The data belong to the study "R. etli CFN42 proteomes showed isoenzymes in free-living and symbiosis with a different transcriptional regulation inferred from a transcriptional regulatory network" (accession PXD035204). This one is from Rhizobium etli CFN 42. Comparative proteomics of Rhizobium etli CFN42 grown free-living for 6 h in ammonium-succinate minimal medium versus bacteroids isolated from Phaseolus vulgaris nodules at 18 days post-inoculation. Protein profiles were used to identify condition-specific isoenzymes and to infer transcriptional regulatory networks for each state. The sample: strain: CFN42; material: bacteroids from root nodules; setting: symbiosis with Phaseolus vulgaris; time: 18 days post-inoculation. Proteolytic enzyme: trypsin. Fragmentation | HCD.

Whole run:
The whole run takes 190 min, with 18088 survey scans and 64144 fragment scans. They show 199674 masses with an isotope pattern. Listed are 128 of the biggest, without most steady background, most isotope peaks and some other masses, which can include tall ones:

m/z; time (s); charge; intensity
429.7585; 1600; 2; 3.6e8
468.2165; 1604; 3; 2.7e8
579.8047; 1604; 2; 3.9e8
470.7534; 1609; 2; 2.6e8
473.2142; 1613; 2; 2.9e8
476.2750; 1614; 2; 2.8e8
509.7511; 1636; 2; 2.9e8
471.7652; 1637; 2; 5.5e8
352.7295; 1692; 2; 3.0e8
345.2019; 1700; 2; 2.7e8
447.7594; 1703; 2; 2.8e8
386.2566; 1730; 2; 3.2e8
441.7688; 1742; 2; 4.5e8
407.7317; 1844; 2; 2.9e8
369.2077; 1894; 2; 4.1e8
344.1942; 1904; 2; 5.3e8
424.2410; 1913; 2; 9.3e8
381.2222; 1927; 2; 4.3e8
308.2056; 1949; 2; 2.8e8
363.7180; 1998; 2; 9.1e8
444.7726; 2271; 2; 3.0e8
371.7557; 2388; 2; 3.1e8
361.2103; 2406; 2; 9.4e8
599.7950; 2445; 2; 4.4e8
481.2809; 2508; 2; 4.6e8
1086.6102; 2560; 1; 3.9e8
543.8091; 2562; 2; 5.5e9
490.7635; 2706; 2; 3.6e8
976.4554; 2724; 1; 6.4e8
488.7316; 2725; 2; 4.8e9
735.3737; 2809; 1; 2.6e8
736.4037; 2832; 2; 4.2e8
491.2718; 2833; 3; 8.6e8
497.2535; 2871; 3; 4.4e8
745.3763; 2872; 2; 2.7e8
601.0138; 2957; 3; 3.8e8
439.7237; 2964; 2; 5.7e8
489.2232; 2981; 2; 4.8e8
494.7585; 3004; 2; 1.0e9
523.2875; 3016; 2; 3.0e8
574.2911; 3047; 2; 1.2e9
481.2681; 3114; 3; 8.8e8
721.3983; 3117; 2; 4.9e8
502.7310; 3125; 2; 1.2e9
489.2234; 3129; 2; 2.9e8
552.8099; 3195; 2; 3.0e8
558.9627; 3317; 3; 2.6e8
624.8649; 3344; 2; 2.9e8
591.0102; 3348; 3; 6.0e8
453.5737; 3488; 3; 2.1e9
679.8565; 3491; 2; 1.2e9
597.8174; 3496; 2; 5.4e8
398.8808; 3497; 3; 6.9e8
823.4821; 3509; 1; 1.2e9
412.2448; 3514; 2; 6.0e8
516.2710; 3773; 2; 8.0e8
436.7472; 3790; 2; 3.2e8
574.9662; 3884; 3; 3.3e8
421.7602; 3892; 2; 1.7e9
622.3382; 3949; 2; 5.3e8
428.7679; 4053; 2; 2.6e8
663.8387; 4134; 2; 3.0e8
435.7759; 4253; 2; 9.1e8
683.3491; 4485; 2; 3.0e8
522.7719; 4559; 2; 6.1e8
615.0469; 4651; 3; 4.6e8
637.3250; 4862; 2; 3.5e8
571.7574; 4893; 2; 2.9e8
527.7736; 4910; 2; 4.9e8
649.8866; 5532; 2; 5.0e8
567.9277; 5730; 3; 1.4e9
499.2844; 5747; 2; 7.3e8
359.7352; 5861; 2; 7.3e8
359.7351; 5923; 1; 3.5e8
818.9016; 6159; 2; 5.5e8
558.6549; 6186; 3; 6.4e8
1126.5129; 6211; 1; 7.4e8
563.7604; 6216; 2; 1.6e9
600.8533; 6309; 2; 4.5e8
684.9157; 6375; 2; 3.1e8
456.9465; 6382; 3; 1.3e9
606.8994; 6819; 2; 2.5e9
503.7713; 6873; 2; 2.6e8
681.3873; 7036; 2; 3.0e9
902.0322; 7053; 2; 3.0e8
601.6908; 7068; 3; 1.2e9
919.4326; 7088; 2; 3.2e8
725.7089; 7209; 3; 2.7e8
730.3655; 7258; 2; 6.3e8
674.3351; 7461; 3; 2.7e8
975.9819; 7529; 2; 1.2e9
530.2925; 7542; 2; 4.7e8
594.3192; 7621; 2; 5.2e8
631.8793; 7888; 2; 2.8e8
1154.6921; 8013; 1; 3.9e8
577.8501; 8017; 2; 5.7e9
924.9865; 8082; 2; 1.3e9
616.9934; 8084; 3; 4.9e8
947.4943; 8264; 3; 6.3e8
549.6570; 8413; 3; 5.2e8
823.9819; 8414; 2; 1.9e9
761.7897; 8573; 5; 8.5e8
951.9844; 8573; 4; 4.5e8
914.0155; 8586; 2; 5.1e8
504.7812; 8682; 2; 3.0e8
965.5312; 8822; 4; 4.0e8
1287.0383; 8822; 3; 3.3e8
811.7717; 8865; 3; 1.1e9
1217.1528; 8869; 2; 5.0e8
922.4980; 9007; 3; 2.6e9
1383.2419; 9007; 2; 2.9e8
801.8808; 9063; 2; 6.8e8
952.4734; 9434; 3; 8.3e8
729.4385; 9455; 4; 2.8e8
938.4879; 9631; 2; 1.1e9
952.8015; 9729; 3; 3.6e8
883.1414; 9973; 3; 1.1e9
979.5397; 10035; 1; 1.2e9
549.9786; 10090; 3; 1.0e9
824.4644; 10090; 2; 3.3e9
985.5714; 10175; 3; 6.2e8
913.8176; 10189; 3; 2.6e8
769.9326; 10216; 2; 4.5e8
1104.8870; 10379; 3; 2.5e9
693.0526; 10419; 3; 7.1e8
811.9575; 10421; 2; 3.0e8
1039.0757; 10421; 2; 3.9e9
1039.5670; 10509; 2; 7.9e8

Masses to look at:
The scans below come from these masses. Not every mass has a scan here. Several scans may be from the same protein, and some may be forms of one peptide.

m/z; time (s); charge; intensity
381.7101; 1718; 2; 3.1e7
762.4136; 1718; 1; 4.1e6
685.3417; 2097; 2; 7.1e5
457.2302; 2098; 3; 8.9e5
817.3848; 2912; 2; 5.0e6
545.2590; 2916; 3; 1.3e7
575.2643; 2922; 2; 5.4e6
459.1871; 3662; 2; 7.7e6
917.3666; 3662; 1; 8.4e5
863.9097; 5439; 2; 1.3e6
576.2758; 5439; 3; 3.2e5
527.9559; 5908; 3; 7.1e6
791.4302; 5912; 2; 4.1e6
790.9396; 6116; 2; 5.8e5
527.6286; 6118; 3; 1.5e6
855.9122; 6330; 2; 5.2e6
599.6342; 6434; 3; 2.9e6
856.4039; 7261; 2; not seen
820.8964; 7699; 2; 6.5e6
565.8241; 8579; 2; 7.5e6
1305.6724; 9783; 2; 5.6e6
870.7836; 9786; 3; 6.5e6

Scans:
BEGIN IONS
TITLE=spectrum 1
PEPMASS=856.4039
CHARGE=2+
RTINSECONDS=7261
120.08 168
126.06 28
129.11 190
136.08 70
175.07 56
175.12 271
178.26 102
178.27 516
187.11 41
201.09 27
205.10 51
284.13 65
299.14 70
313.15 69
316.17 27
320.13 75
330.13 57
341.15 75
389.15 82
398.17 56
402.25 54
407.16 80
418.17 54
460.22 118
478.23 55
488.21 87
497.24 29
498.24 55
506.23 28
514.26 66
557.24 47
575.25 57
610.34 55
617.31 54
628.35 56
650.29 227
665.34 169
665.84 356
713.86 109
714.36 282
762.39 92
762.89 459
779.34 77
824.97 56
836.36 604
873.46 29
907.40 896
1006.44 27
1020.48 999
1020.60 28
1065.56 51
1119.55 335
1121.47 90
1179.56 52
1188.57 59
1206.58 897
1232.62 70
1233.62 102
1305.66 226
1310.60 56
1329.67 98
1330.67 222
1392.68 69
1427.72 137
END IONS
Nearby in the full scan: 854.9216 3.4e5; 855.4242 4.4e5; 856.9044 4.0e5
Proposed peptide: FGN[Deamidated]SVSVIAGEGTGMER
Certainty: high, 99%
Identified fragments: 175.12 is y1, 650.29 is y6, 779.34 is y7, 836.36 is y8, 907.40 is y9, 1020.48 is y10, 1206.58 is y12, 1305.66 is y13, 1392.68 is y14, 205.10 is b2, 320.13 is b3, 407.16 is b4, 506.23 is b5, 418.17 is y3-17, 1188.57 is y12-18, 389.15 is b4-18, 488.21 is b5-18, 575.25 is b6-18, 478.23 is a5, 187.11 is int SV, 120.08 is imm(F)

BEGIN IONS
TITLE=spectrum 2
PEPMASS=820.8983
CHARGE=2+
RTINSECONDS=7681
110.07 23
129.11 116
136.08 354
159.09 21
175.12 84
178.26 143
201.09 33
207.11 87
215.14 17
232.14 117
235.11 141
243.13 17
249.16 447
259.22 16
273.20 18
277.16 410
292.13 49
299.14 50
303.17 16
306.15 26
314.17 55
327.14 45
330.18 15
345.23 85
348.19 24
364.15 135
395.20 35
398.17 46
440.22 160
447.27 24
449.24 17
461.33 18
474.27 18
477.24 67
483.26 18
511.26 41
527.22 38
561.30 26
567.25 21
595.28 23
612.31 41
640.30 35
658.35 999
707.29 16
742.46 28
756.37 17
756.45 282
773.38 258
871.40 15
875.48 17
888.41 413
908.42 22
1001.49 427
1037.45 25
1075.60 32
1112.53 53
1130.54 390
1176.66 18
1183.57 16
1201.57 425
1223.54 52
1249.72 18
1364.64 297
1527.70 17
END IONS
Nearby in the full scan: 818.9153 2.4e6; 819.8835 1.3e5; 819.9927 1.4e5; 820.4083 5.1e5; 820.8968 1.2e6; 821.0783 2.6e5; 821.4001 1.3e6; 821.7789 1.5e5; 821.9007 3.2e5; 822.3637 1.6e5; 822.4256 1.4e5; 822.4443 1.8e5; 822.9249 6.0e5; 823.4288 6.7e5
Proposed peptide: LYYAELDDPSEIGR
Certainty: high, 99%
Identified fragments: 175.12 is y1, 232.14 is y2, 345.23 is y3, 474.27 is y4, 561.30 is y5, 658.35 is y6, 773.38 is y7, 888.41 is y8, 1001.49 is y9, 1130.54 is y10, 1201.57 is y11, 1364.64 is y12, 1527.70 is y13, 277.16 is b2, 440.22 is b3, 511.26 is b4, 640.30 is b5, 1112.53 is y10-18, 1183.57 is y11-18, 249.16 is a2, 483.26 is a4, 612.31 is a5, 201.09 is int AE, 207.11 is int YA-28, 215.14 is int EL-28, 235.11 is int YA, 243.13 is int EL, 299.14 is int YY-28, 314.17 is int AEL, 327.14 is int YY, 364.15 is int YAE, 398.17 is int YYA, 477.24 is int YAEL, 527.22 is int YYAE, 136.08 is imm(Y)

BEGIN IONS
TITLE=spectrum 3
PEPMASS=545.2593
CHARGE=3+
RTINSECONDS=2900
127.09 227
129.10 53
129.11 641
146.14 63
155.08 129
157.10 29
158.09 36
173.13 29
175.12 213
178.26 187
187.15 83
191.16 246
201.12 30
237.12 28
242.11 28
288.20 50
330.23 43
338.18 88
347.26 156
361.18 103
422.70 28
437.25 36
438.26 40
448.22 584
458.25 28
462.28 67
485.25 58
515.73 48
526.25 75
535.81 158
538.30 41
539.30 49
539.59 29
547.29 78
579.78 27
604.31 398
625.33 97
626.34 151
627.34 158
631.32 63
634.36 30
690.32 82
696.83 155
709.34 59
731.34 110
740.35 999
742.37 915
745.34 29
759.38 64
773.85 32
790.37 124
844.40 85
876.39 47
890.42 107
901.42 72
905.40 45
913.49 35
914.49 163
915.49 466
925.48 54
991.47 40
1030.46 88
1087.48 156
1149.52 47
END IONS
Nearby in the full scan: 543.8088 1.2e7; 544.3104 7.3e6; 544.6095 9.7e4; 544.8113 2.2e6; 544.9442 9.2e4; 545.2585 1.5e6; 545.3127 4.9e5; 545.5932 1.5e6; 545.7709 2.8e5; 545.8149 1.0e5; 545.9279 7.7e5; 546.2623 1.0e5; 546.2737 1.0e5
Proposed peptide: GPSSRPFDGEGVSGER
Certainty: high, 99%
Identified fragments: 175.12 is y1, 361.18 is y3, 448.22 is y4, 547.29 is y5, 604.31 is y6, 790.37 is y8, 905.40 is y9, 1149.52 is y11, 696.83 is y13(2+), 740.35 is y14(2+), 526.25 is y15(3+), 155.08 is b2, 242.11 is b3, 485.25 is b5, 844.40 is b8, 422.70 is b8(2+), 901.42 is b9, 1030.46 is b10, 515.73 is b10(2+), 1087.48 is b11, 158.09 is y1-17, 731.34 is y14-18(2+), 127.09 is a2, 129.10 is int GV-28, 157.10 is int GV

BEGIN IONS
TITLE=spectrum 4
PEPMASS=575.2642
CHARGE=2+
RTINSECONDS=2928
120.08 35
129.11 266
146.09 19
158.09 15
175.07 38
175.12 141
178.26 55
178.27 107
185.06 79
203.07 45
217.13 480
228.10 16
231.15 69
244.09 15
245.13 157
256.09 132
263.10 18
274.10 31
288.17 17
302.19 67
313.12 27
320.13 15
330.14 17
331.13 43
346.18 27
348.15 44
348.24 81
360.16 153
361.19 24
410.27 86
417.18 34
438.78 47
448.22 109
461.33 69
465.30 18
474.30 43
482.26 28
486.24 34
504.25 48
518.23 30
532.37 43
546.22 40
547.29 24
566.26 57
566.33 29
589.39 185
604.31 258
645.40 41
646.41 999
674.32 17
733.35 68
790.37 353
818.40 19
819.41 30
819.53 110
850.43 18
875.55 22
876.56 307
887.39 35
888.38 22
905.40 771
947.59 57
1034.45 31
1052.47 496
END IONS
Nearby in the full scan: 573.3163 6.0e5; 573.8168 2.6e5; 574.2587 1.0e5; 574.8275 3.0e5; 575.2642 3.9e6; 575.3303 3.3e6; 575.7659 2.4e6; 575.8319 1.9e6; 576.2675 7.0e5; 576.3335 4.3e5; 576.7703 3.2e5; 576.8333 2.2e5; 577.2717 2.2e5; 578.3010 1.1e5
Compared with scan 3, this peptide measures about 484.24 Da lighter. Recurring here: scan 3's y1, y3, y4, y5, y6, y8 and y9. Moved by the same mass: that scan's b8 to 360.16 (b3 here), b9 to 417.18 (b4 here), b10 to 546.22 (b5 here).
Proposed peptide: PFDGEGVSGER
Certainty: high, 99%
Identified fragments: 175.12 is y1, 361.19 is y3, 448.22 is y4, 547.29 is y5, 604.31 is y6, 733.35 is y7, 790.37 is y8, 905.40 is y9, 1052.47 is y10, 245.13 is b2, 360.16 is b3, 417.18 is b4, 546.22 is b5, 158.09 is y1-17, 887.39 is y9-18, 888.38 is y9-17, 1034.45 is y10-18, 518.23 is y10-17(2+), 217.13 is a2, 566.26 is prec-18(2+), 244.09 is int GEG, 256.09 is int SGE-18, 263.10 is int FD, 274.10 is int SGE, 320.13 is int FDG, 120.08 is imm(F)

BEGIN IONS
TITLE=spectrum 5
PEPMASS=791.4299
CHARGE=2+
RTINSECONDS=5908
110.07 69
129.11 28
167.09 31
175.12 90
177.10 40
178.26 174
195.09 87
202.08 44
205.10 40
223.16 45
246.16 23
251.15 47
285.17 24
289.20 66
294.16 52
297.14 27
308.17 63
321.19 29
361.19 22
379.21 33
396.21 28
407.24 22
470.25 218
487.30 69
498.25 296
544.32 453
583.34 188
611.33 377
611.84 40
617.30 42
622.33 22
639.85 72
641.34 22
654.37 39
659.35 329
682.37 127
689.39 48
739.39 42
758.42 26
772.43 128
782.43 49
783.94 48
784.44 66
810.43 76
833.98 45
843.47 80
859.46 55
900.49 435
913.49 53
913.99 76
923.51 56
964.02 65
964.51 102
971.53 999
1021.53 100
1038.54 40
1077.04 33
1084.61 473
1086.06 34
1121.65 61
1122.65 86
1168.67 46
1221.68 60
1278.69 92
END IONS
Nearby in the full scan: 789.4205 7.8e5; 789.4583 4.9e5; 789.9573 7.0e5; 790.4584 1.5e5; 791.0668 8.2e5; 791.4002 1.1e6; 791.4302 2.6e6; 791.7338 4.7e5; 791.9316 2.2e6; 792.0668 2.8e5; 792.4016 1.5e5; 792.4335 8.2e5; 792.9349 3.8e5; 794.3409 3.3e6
Proposed peptide: GFVGHIAGAIN[Deamidated]GAAVAR
Certainty: high, 99%
Identified fragments: 175.12 is y1, 246.16 is y2, 487.30 is y5, 544.32 is y6, 659.35 is y7, 772.43 is y8, 843.47 is y9, 900.49 is y10, 971.53 is y11, 1084.61 is y12, 1221.68 is y13, 1278.69 is y14, 639.85 is y14(2+), 689.39 is y15(2+), 205.10 is b2, 361.19 is b4, 498.25 is b5, 611.33 is b6, 682.37 is b7, 739.39 is b8, 810.43 is b9, 923.51 is b10, 1038.54 is b11, 177.10 is a2, 470.25 is a5, 583.34 is a6, 654.37 is a7, 782.43 is prec-18(2+), 167.09 is int GH-28, 195.09 is int GH, 223.16 is int HI-28, 251.15 is int HI, 294.16 is int VGH, 308.17 is int GHI, 379.21 is int GHIA, 407.24 is int VGHI, 110.07 is imm(H)

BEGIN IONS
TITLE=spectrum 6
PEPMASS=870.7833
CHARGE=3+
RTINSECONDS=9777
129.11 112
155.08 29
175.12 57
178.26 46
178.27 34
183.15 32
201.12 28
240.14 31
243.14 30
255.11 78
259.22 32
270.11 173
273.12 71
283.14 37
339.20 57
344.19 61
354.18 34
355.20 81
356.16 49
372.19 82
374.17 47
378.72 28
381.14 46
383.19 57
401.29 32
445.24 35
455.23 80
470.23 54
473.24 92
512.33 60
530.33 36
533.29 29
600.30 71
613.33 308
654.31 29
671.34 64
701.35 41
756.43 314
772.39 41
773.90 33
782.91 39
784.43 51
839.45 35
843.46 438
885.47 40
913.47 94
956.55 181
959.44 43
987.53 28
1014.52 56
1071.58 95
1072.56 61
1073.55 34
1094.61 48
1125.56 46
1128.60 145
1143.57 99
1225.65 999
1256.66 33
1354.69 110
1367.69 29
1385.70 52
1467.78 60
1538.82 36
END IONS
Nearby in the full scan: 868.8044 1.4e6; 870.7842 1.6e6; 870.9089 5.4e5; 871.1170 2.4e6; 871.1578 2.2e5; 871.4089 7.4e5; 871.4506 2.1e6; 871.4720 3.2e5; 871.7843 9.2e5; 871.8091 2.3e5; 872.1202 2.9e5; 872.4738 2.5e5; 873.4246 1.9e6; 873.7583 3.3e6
Proposed peptide: GGSAVTPSSTNLALEPGDISPEELIR
Certainty: high, 99%
Identified fragments: 175.12 is y1, 401.29 is y3, 530.33 is y4, 756.43 is y6, 378.72 is y6(2+), 843.46 is y7, 956.55 is y8, 1071.58 is y9, 1128.60 is y10, 1225.65 is y11, 613.33 is y11(2+), 1354.69 is y12, 1467.78 is y13, 1538.82 is y14, 273.12 is b4, 372.19 is b5, 473.24 is b6, 959.44 is b11, 1143.57 is b13, 1256.66 is b14, 1385.70 is b15, 255.11 is b4-18, 354.18 is b5-18, 455.23 is b6-18, 1125.56 is b13-18, 1367.69 is b15-18, 344.19 is a5, 445.24 is a6, 155.08 is int PG, 201.12 is int VT, 243.14 is int LE, 270.11 is int PGD, 383.19 is int PGDI, 470.23 is int PGDIS, 600.30 is int PSSTNL

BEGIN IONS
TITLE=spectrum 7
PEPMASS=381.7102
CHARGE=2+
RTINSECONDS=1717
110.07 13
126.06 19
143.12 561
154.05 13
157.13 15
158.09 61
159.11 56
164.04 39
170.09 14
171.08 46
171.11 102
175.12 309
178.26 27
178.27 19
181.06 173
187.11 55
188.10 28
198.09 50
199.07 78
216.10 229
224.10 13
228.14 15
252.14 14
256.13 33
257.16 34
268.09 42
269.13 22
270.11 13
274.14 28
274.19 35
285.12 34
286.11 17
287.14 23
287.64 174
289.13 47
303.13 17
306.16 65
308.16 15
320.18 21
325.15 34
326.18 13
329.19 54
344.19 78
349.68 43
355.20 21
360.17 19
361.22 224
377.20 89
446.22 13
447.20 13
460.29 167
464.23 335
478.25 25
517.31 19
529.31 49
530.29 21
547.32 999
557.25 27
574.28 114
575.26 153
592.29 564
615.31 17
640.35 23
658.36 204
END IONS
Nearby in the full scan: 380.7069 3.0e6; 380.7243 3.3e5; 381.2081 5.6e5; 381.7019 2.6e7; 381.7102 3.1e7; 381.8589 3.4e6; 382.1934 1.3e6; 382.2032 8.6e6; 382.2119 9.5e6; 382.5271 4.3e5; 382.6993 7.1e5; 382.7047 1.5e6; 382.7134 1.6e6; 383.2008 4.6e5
Proposed peptide: SQSVSVR
Certainty: high, 99%
Identified fragments: 175.12 is y1, 274.19 is y2, 361.22 is y3, 460.29 is y4, 547.32 is y5, 216.10 is b2, 303.13 is b3, 158.09 is y1-17, 257.16 is y2-17, 344.19 is y3-17, 529.31 is y5-18, 530.29 is y5-17, 658.36 is y6-17, 329.19 is y6-18(2+), 198.09 is b2-18, 199.07 is b2-17, 285.12 is b3-18, 286.11 is b3-17, 188.10 is a2, 159.11 is int SV-28, 187.11 is int SV, 256.13 is int SVS-18, 274.14 is int SVS

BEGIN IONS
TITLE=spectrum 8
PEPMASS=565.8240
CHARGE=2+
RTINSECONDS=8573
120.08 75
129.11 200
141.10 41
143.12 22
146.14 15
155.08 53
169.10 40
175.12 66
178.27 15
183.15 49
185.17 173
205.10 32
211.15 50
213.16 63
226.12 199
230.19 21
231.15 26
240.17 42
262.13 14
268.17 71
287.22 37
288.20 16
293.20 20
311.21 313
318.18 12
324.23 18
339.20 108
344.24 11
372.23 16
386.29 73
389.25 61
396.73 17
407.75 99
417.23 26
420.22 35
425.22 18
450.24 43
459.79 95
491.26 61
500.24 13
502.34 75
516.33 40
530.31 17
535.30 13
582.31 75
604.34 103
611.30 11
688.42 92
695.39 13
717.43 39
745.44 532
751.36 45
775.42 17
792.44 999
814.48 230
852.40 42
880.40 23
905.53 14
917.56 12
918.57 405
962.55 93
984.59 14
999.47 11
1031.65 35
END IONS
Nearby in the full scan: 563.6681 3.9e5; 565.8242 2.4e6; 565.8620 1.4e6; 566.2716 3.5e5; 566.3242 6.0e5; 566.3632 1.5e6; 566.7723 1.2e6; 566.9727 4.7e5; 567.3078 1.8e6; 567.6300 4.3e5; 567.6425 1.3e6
Proposed peptide: APGIPLPFYR
Certainty: high, 99%
Identified fragments: 175.12 is y1, 582.31 is y4, 695.39 is y5, 792.44 is y6, 396.73 is y6(2+), 905.53 is y7, 962.55 is y8, 169.10 is b2, 226.12 is b3, 339.20 is b4, 775.42 is y6-17, 141.10 is a2, 311.21 is a4, 268.17 is int PGI, 324.23 is int IPL, 120.08 is imm(F)

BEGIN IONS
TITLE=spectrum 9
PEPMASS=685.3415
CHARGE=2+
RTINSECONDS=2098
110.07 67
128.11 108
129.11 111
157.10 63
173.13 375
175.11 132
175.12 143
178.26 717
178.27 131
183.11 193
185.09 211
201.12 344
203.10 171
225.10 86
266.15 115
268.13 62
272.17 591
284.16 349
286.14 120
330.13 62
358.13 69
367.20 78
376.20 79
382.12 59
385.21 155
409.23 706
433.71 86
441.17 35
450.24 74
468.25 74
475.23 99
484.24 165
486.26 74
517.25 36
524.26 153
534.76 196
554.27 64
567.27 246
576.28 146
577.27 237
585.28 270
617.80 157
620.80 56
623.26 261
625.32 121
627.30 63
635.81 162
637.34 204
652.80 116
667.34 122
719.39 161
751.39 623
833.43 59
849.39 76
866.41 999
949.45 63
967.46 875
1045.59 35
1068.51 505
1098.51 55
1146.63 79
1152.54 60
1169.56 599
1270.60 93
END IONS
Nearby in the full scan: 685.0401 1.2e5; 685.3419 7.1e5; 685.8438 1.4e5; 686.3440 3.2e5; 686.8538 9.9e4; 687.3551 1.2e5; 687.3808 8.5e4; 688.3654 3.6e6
Proposed peptide: VTTTTN[Deamidated]NLDHPR
Certainty: high, 99%
Identified fragments: 175.12 is y1, 272.17 is y2, 409.23 is y3, 524.26 is y4, 637.34 is y5, 751.39 is y6, 376.20 is y6(2+), 866.41 is y7, 433.71 is y7(2+), 967.46 is y8, 484.24 is y8(2+), 1068.51 is y9, 534.76 is y9(2+), 1169.56 is y10, 585.28 is y10(2+), 1270.60 is y11, 635.81 is y11(2+), 201.12 is b2, 1098.51 is b10, 849.39 is y7-17, 949.45 is y8-18, 475.23 is y8-18(2+), 1152.54 is y10-17, 576.28 is y10-18(2+), 183.11 is b2-18, 284.16 is b3-18, 385.21 is b4-18, 486.26 is b5-18, 173.13 is a2, 175.11 is int TT-28, 185.09 is int TT-18, 203.10 is int TT, 110.07 is imm(H)

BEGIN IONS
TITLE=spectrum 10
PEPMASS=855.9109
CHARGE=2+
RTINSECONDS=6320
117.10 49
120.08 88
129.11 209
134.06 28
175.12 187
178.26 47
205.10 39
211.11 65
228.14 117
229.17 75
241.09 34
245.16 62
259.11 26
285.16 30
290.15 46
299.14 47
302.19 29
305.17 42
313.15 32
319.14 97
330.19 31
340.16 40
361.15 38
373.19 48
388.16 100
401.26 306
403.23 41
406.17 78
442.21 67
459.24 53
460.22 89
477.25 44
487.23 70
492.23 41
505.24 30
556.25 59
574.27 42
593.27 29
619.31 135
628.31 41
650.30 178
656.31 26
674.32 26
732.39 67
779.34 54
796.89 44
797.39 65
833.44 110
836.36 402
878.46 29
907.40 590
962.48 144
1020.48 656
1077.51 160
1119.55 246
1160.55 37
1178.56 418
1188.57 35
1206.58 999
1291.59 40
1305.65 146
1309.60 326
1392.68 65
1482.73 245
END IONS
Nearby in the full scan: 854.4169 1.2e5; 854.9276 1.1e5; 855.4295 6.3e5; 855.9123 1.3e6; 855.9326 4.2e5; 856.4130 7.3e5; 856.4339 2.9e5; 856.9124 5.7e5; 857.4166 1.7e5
Against scan 1, this peptide measures about 0.99 Da lighter. Shared peaks include scan 1's y6, y7, y8, y9, y10, y12, y13 and y14. Moved by the same mass: scan 1's b3 to 319.14, b4 to 406.17, b5 to 505.24.
Proposed peptide: FGNSVSVIAGEGTGMER
Certainty: high, 99%
Identified fragments: 175.12 is y1, 492.23 is y4, 593.27 is y5, 650.30 is y6, 779.34 is y7, 836.36 is y8, 907.40 is y9, 1020.48 is y10, 1119.55 is y11, 1206.58 is y12, 1305.65 is y13, 1392.68 is y14, 205.10 is b2, 319.14 is b3, 406.17 is b4, 505.24 is b5, 1188.57 is y12-18, 388.16 is b4-18, 487.23 is b5-18, 574.27 is b6-18, 674.32 is b7-17, 477.25 is a5, 241.09 is int GNS-18, 259.11 is int GNS, 120.08 is imm(F)

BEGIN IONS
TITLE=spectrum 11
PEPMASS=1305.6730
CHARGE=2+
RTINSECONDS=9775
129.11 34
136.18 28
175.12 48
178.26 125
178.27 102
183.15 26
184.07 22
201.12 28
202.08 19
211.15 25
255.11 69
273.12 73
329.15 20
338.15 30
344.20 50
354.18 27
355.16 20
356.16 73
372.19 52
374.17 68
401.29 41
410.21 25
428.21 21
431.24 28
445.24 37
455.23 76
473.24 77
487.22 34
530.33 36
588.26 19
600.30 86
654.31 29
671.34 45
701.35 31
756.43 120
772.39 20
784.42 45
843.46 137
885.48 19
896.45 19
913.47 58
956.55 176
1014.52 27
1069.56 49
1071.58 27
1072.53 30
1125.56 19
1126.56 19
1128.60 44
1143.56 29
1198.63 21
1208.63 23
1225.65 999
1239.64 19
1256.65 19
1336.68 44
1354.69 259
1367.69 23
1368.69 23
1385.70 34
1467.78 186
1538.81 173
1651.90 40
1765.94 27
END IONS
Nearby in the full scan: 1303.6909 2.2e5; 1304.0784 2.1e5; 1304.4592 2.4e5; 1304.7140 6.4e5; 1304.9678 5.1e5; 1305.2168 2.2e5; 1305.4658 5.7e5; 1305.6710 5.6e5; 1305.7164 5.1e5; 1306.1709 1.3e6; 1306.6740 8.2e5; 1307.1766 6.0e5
Same neutral mass as scan 6, in a different charge state and at about the same time. The peaks in common include that scan's y7, y8, y9, y10, y11, y12, y13 and y14.
Proposed peptide: GGSAVTPSSTNLALEPGDISPEELIR
Certainty: high, 99%
Identified fragments: 175.12 is y1, 401.29 is y3, 530.33 is y4, 756.43 is y6, 843.46 is y7, 956.55 is y8, 1071.58 is y9, 1128.60 is y10, 1225.65 is y11, 1354.69 is y12, 1467.78 is y13, 1538.81 is y14, 1651.90 is y15, 1765.94 is y16, 1069.56 is y20(2+), 202.08 is b3, 273.12 is b4, 372.19 is b5, 473.24 is b6, 1072.53 is b12, 1143.56 is b13, 1256.65 is b14, 1385.70 is b15, 1208.63 is y11-17, 1336.68 is y12-18, 184.07 is b3-18, 255.11 is b4-18, 354.18 is b5-18, 455.23 is b6-18, 1125.56 is b13-18, 1239.64 is b14-17, 1367.69 is b15-18, 344.20 is a5, 445.24 is a6, 201.12 is int VT, 487.22 is int PSSTN, 600.30 is int PSSTNL, 1126.56 is b13-18 13C, 1368.69 is b15-18 13C

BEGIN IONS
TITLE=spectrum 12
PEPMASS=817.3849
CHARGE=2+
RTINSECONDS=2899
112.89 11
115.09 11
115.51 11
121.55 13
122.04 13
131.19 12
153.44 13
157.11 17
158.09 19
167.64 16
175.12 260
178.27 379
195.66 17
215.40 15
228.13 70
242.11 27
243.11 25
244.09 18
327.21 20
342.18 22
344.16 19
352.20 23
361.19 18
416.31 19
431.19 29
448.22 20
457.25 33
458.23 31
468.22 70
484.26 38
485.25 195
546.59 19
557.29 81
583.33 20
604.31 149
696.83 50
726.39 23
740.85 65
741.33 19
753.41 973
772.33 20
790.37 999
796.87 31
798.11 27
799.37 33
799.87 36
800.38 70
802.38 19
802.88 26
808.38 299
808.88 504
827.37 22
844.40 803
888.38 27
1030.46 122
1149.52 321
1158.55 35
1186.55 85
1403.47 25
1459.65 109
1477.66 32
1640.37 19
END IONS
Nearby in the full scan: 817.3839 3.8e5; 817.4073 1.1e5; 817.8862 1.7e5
The same neutral mass as scan 3, in a different charge state and at about the same time. Recurring here: that scan's b10, y1, y3, y4, y6, y8, y11 and y13(2+).
Proposed peptide: GPSSRPFDGEGVSGER
Certainty: fairly high, 90%
Identified fragments: 175.12 is y1, 361.19 is y3, 448.22 is y4, 604.31 is y6, 790.37 is y8, 1149.52 is y11, 696.83 is y13(2+), 242.11 is b3, 485.25 is b5, 844.40 is b8, 1030.46 is b10, 1186.55 is b12, 1459.65 is b15, 157.11 is y1-18, 158.09 is y1-17, 344.16 is y3-17, 431.19 is y4-17, 888.38 is y9-17, 468.22 is b5-17, 827.37 is b8-17, 457.25 is a5, 1158.55 is a12, 808.38 is prec-18(2+), 808.88 is prec-17(2+), 244.09 is int GEG

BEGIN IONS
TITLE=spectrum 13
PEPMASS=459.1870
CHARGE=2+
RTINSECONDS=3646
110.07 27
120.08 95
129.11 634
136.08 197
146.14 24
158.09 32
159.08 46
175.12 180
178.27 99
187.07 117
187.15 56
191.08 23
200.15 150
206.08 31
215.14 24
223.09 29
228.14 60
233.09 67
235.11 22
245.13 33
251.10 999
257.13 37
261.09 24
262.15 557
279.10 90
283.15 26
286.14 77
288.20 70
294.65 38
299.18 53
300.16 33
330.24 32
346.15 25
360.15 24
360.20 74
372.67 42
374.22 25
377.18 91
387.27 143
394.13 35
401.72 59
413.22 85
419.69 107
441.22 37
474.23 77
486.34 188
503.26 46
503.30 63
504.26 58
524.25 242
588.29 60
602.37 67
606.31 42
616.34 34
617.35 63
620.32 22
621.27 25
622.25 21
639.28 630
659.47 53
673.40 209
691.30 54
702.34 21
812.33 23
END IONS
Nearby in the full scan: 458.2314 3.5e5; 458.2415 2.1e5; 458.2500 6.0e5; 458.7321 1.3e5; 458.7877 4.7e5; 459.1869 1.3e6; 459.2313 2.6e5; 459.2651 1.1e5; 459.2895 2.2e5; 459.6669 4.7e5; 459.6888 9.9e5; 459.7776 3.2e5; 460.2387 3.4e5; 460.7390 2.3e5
Proposed peptide: DYDFDSR
Certainty: high, 99%
Identified fragments: 175.12 is y1, 262.15 is y2, 377.18 is y3, 524.25 is y4, 639.28 is y5, 279.10 is b2, 394.13 is b3, 158.09 is y1-17, 245.13 is y2-17, 360.15 is y3-17, 621.27 is y5-18, 622.25 is y5-17, 261.09 is b2-18, 251.10 is a2, 120.08 is imm(F), 136.08 is imm(Y)

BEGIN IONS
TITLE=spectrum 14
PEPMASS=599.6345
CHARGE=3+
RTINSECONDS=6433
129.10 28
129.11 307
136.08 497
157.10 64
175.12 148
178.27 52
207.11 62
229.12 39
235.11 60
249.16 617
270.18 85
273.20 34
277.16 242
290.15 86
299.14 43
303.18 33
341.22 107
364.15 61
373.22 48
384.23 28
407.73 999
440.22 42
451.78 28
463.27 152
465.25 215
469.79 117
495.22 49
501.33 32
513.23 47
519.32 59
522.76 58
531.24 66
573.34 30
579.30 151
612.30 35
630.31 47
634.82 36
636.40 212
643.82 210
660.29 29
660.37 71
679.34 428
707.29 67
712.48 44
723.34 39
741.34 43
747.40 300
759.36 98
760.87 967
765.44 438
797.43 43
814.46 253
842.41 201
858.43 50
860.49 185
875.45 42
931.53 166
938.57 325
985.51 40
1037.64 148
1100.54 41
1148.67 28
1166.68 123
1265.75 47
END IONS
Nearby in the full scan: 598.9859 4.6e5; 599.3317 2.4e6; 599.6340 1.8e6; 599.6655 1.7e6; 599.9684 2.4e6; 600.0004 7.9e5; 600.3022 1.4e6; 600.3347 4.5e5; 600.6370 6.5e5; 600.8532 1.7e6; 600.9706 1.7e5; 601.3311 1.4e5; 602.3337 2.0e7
Compared with scan 2, the neutral mass is about 156.10 Da heavier. Shared peaks include that scan's b2, b3 and y1. Moved by the same mass: scan 2's y3 to 501.33 (y4 here), y6 to 814.46 (y7 here).
Proposed peptide: LYYAELDDPSEIGRR
Certainty: high, 99%
Identified fragments: 175.12 is y1, 501.33 is y4, 814.46 is y7, 407.73 is y7(2+), 465.25 is y8(2+), 522.76 is y9(2+), 579.30 is y10(2+), 643.82 is y11(2+), 679.34 is y12(2+), 760.87 is y13(2+), 842.41 is y14(2+), 277.16 is b2, 440.22 is b3, 797.43 is y7-17, 634.82 is y11-18(2+), 249.16 is a2, 207.11 is int YA-28, 229.12 is int LD, 235.11 is int YA, 364.15 is int YAE, 136.08 is imm(Y)

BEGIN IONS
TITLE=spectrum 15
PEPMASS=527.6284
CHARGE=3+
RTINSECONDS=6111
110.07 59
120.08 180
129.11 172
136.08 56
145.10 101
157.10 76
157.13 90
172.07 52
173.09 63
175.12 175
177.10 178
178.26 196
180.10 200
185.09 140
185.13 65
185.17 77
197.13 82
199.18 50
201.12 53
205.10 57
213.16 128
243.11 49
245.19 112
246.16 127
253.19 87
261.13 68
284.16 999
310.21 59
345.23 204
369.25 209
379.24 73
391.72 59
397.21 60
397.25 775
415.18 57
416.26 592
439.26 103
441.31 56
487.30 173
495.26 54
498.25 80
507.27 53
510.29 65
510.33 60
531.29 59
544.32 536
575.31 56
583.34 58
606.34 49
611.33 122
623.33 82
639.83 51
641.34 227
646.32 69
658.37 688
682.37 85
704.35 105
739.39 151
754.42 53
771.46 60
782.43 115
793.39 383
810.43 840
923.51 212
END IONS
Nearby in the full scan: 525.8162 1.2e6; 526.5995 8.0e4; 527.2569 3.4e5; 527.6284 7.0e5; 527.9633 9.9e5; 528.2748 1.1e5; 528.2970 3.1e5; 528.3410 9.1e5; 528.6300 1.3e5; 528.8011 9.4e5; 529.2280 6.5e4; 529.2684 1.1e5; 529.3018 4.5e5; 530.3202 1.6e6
Relative to scan 5, this peptide measures about 0.98 Da lighter. The peaks in common include scan 5's b7, b8, b9, b10, y1, y2, y5 and y6. Shifted by that mass: scan 5's y7 to 658.37.
Proposed peptide: GFVGHIAGAINGAAVAR
Certainty: high, 99%
Identified fragments: 175.12 is y1, 246.16 is y2, 345.23 is y3, 416.26 is y4, 487.30 is y5, 544.32 is y6, 658.37 is y7, 205.10 is b2, 498.25 is b5, 611.33 is b6, 682.37 is b7, 739.39 is b8, 810.43 is b9, 923.51 is b10, 641.34 is y7-17, 754.42 is y8-17, 177.10 is a2, 583.34 is a6, 782.43 is a9, 157.10 is int VG, 157.13 is int IA-28, 172.07 is int NG, 185.13 is int IA, 243.11 is int NGA, 110.07 is imm(H), 120.08 is imm(F)

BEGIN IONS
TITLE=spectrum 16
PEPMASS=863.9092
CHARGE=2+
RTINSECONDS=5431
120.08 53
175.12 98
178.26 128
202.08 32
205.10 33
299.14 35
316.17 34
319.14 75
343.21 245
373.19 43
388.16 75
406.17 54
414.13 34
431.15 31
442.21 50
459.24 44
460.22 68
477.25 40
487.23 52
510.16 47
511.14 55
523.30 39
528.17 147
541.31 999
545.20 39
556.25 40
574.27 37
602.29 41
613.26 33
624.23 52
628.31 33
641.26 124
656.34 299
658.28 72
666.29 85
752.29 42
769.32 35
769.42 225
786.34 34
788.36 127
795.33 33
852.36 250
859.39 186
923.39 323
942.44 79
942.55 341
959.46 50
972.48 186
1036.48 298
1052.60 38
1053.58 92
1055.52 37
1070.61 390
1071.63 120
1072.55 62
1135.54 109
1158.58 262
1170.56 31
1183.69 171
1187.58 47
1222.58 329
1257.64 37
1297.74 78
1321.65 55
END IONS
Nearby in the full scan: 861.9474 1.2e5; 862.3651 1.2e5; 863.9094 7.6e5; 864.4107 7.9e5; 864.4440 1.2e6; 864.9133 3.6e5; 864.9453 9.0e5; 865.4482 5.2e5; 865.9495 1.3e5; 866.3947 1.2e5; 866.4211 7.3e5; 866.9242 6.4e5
Compared with scan 10, this peptide measures about 16.00 Da heavier. The peaks in common include scan 10's b2, b3, b4 and y1. Moved by the same mass: that scan's y6 to 666.29, y7 to 795.33, y8 to 852.36, y9 to 923.39, y10 to 1036.48.
Proposed peptide: FGNSVSVIAGEGTGM[Oxidation]ER
Certainty: high, 99%
Identified fragments: 175.12 is y1, 666.29 is y6, 795.33 is y7, 852.36 is y8, 923.39 is y9, 1036.48 is y10, 1135.54 is y11, 1222.58 is y12, 1321.65 is y13, 205.10 is b2, 319.14 is b3, 406.17 is b4, 602.29 is y6-64, 788.36 is y8-64, 859.39 is y9-64, 972.48 is y10-64, 1158.58 is y12-64, 1257.64 is y13-64, 388.16 is b4-18, 487.23 is b5-18, 574.27 is b6-18, 120.08 is imm(F)

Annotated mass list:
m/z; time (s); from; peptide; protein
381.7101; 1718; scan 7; SQSVSVR; pmbA
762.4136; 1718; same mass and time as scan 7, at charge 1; SQSVSVR; pmbA
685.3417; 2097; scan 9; VTTTTN[Deamidated]NLDHPR; Acetyltransferase protein (Q2K9B9)
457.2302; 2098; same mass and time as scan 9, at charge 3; VTTTTN[Deamidated]NLDHPR; Acetyltransferase protein (Q2K9B9)
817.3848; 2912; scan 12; GPSSRPFDGEGVSGER; pmbA
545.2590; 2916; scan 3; GPSSRPFDGEGVSGER; pmbA
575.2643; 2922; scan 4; PFDGEGVSGER; pmbA
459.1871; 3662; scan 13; DYDFDSR; pmbA
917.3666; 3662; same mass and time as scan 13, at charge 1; DYDFDSR; pmbA
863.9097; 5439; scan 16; FGNSVSVIAGEGTGM[Oxidation]ER; pmbA
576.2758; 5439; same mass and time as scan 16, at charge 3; FGNSVSVIAGEGTGM[Oxidation]ER; pmbA
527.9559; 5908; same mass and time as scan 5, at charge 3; GFVGHIAGAIN[Deamidated]GAAVAR; pmbA
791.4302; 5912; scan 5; GFVGHIAGAIN[Deamidated]GAAVAR; pmbA
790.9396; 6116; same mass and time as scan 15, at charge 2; GFVGHIAGAINGAAVAR; pmbA
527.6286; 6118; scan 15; GFVGHIAGAINGAAVAR; pmbA
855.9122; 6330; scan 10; FGNSVSVIAGEGTGMER; pmbA
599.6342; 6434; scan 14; LYYAELDDPSEIGRR; pmbA
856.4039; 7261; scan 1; FGN[Deamidated]SVSVIAGEGTGMER; pmbA
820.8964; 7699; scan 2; LYYAELDDPSEIGR; pmbA
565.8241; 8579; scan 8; APGIPLPFYR; Acetyltransferase protein (Q2K9B9)
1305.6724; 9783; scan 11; GGSAVTPSSTNLALEPGDISPEELIR; pmbA
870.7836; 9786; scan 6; GGSAVTPSSTNLALEPGDISPEELIR; pmbA

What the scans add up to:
- Scans 1, 2, 3, 4, 5, 6, 7, 10, 11, 12, 13, 14, 15 and 16: 9 peptides of Modulator of DNA gyrase protein (pmbA, Q2KBY4). These scans cover residues 38-44, 177-215, 246-262, 291-306 and 339-364 of its 448 residues.
- Scans 8 and 9: 2 peptides of Acetyltransferase protein (RHE_CH01772, Q2K9B9). These scans cover residues 38-47 and 140-151 of its 186 residues.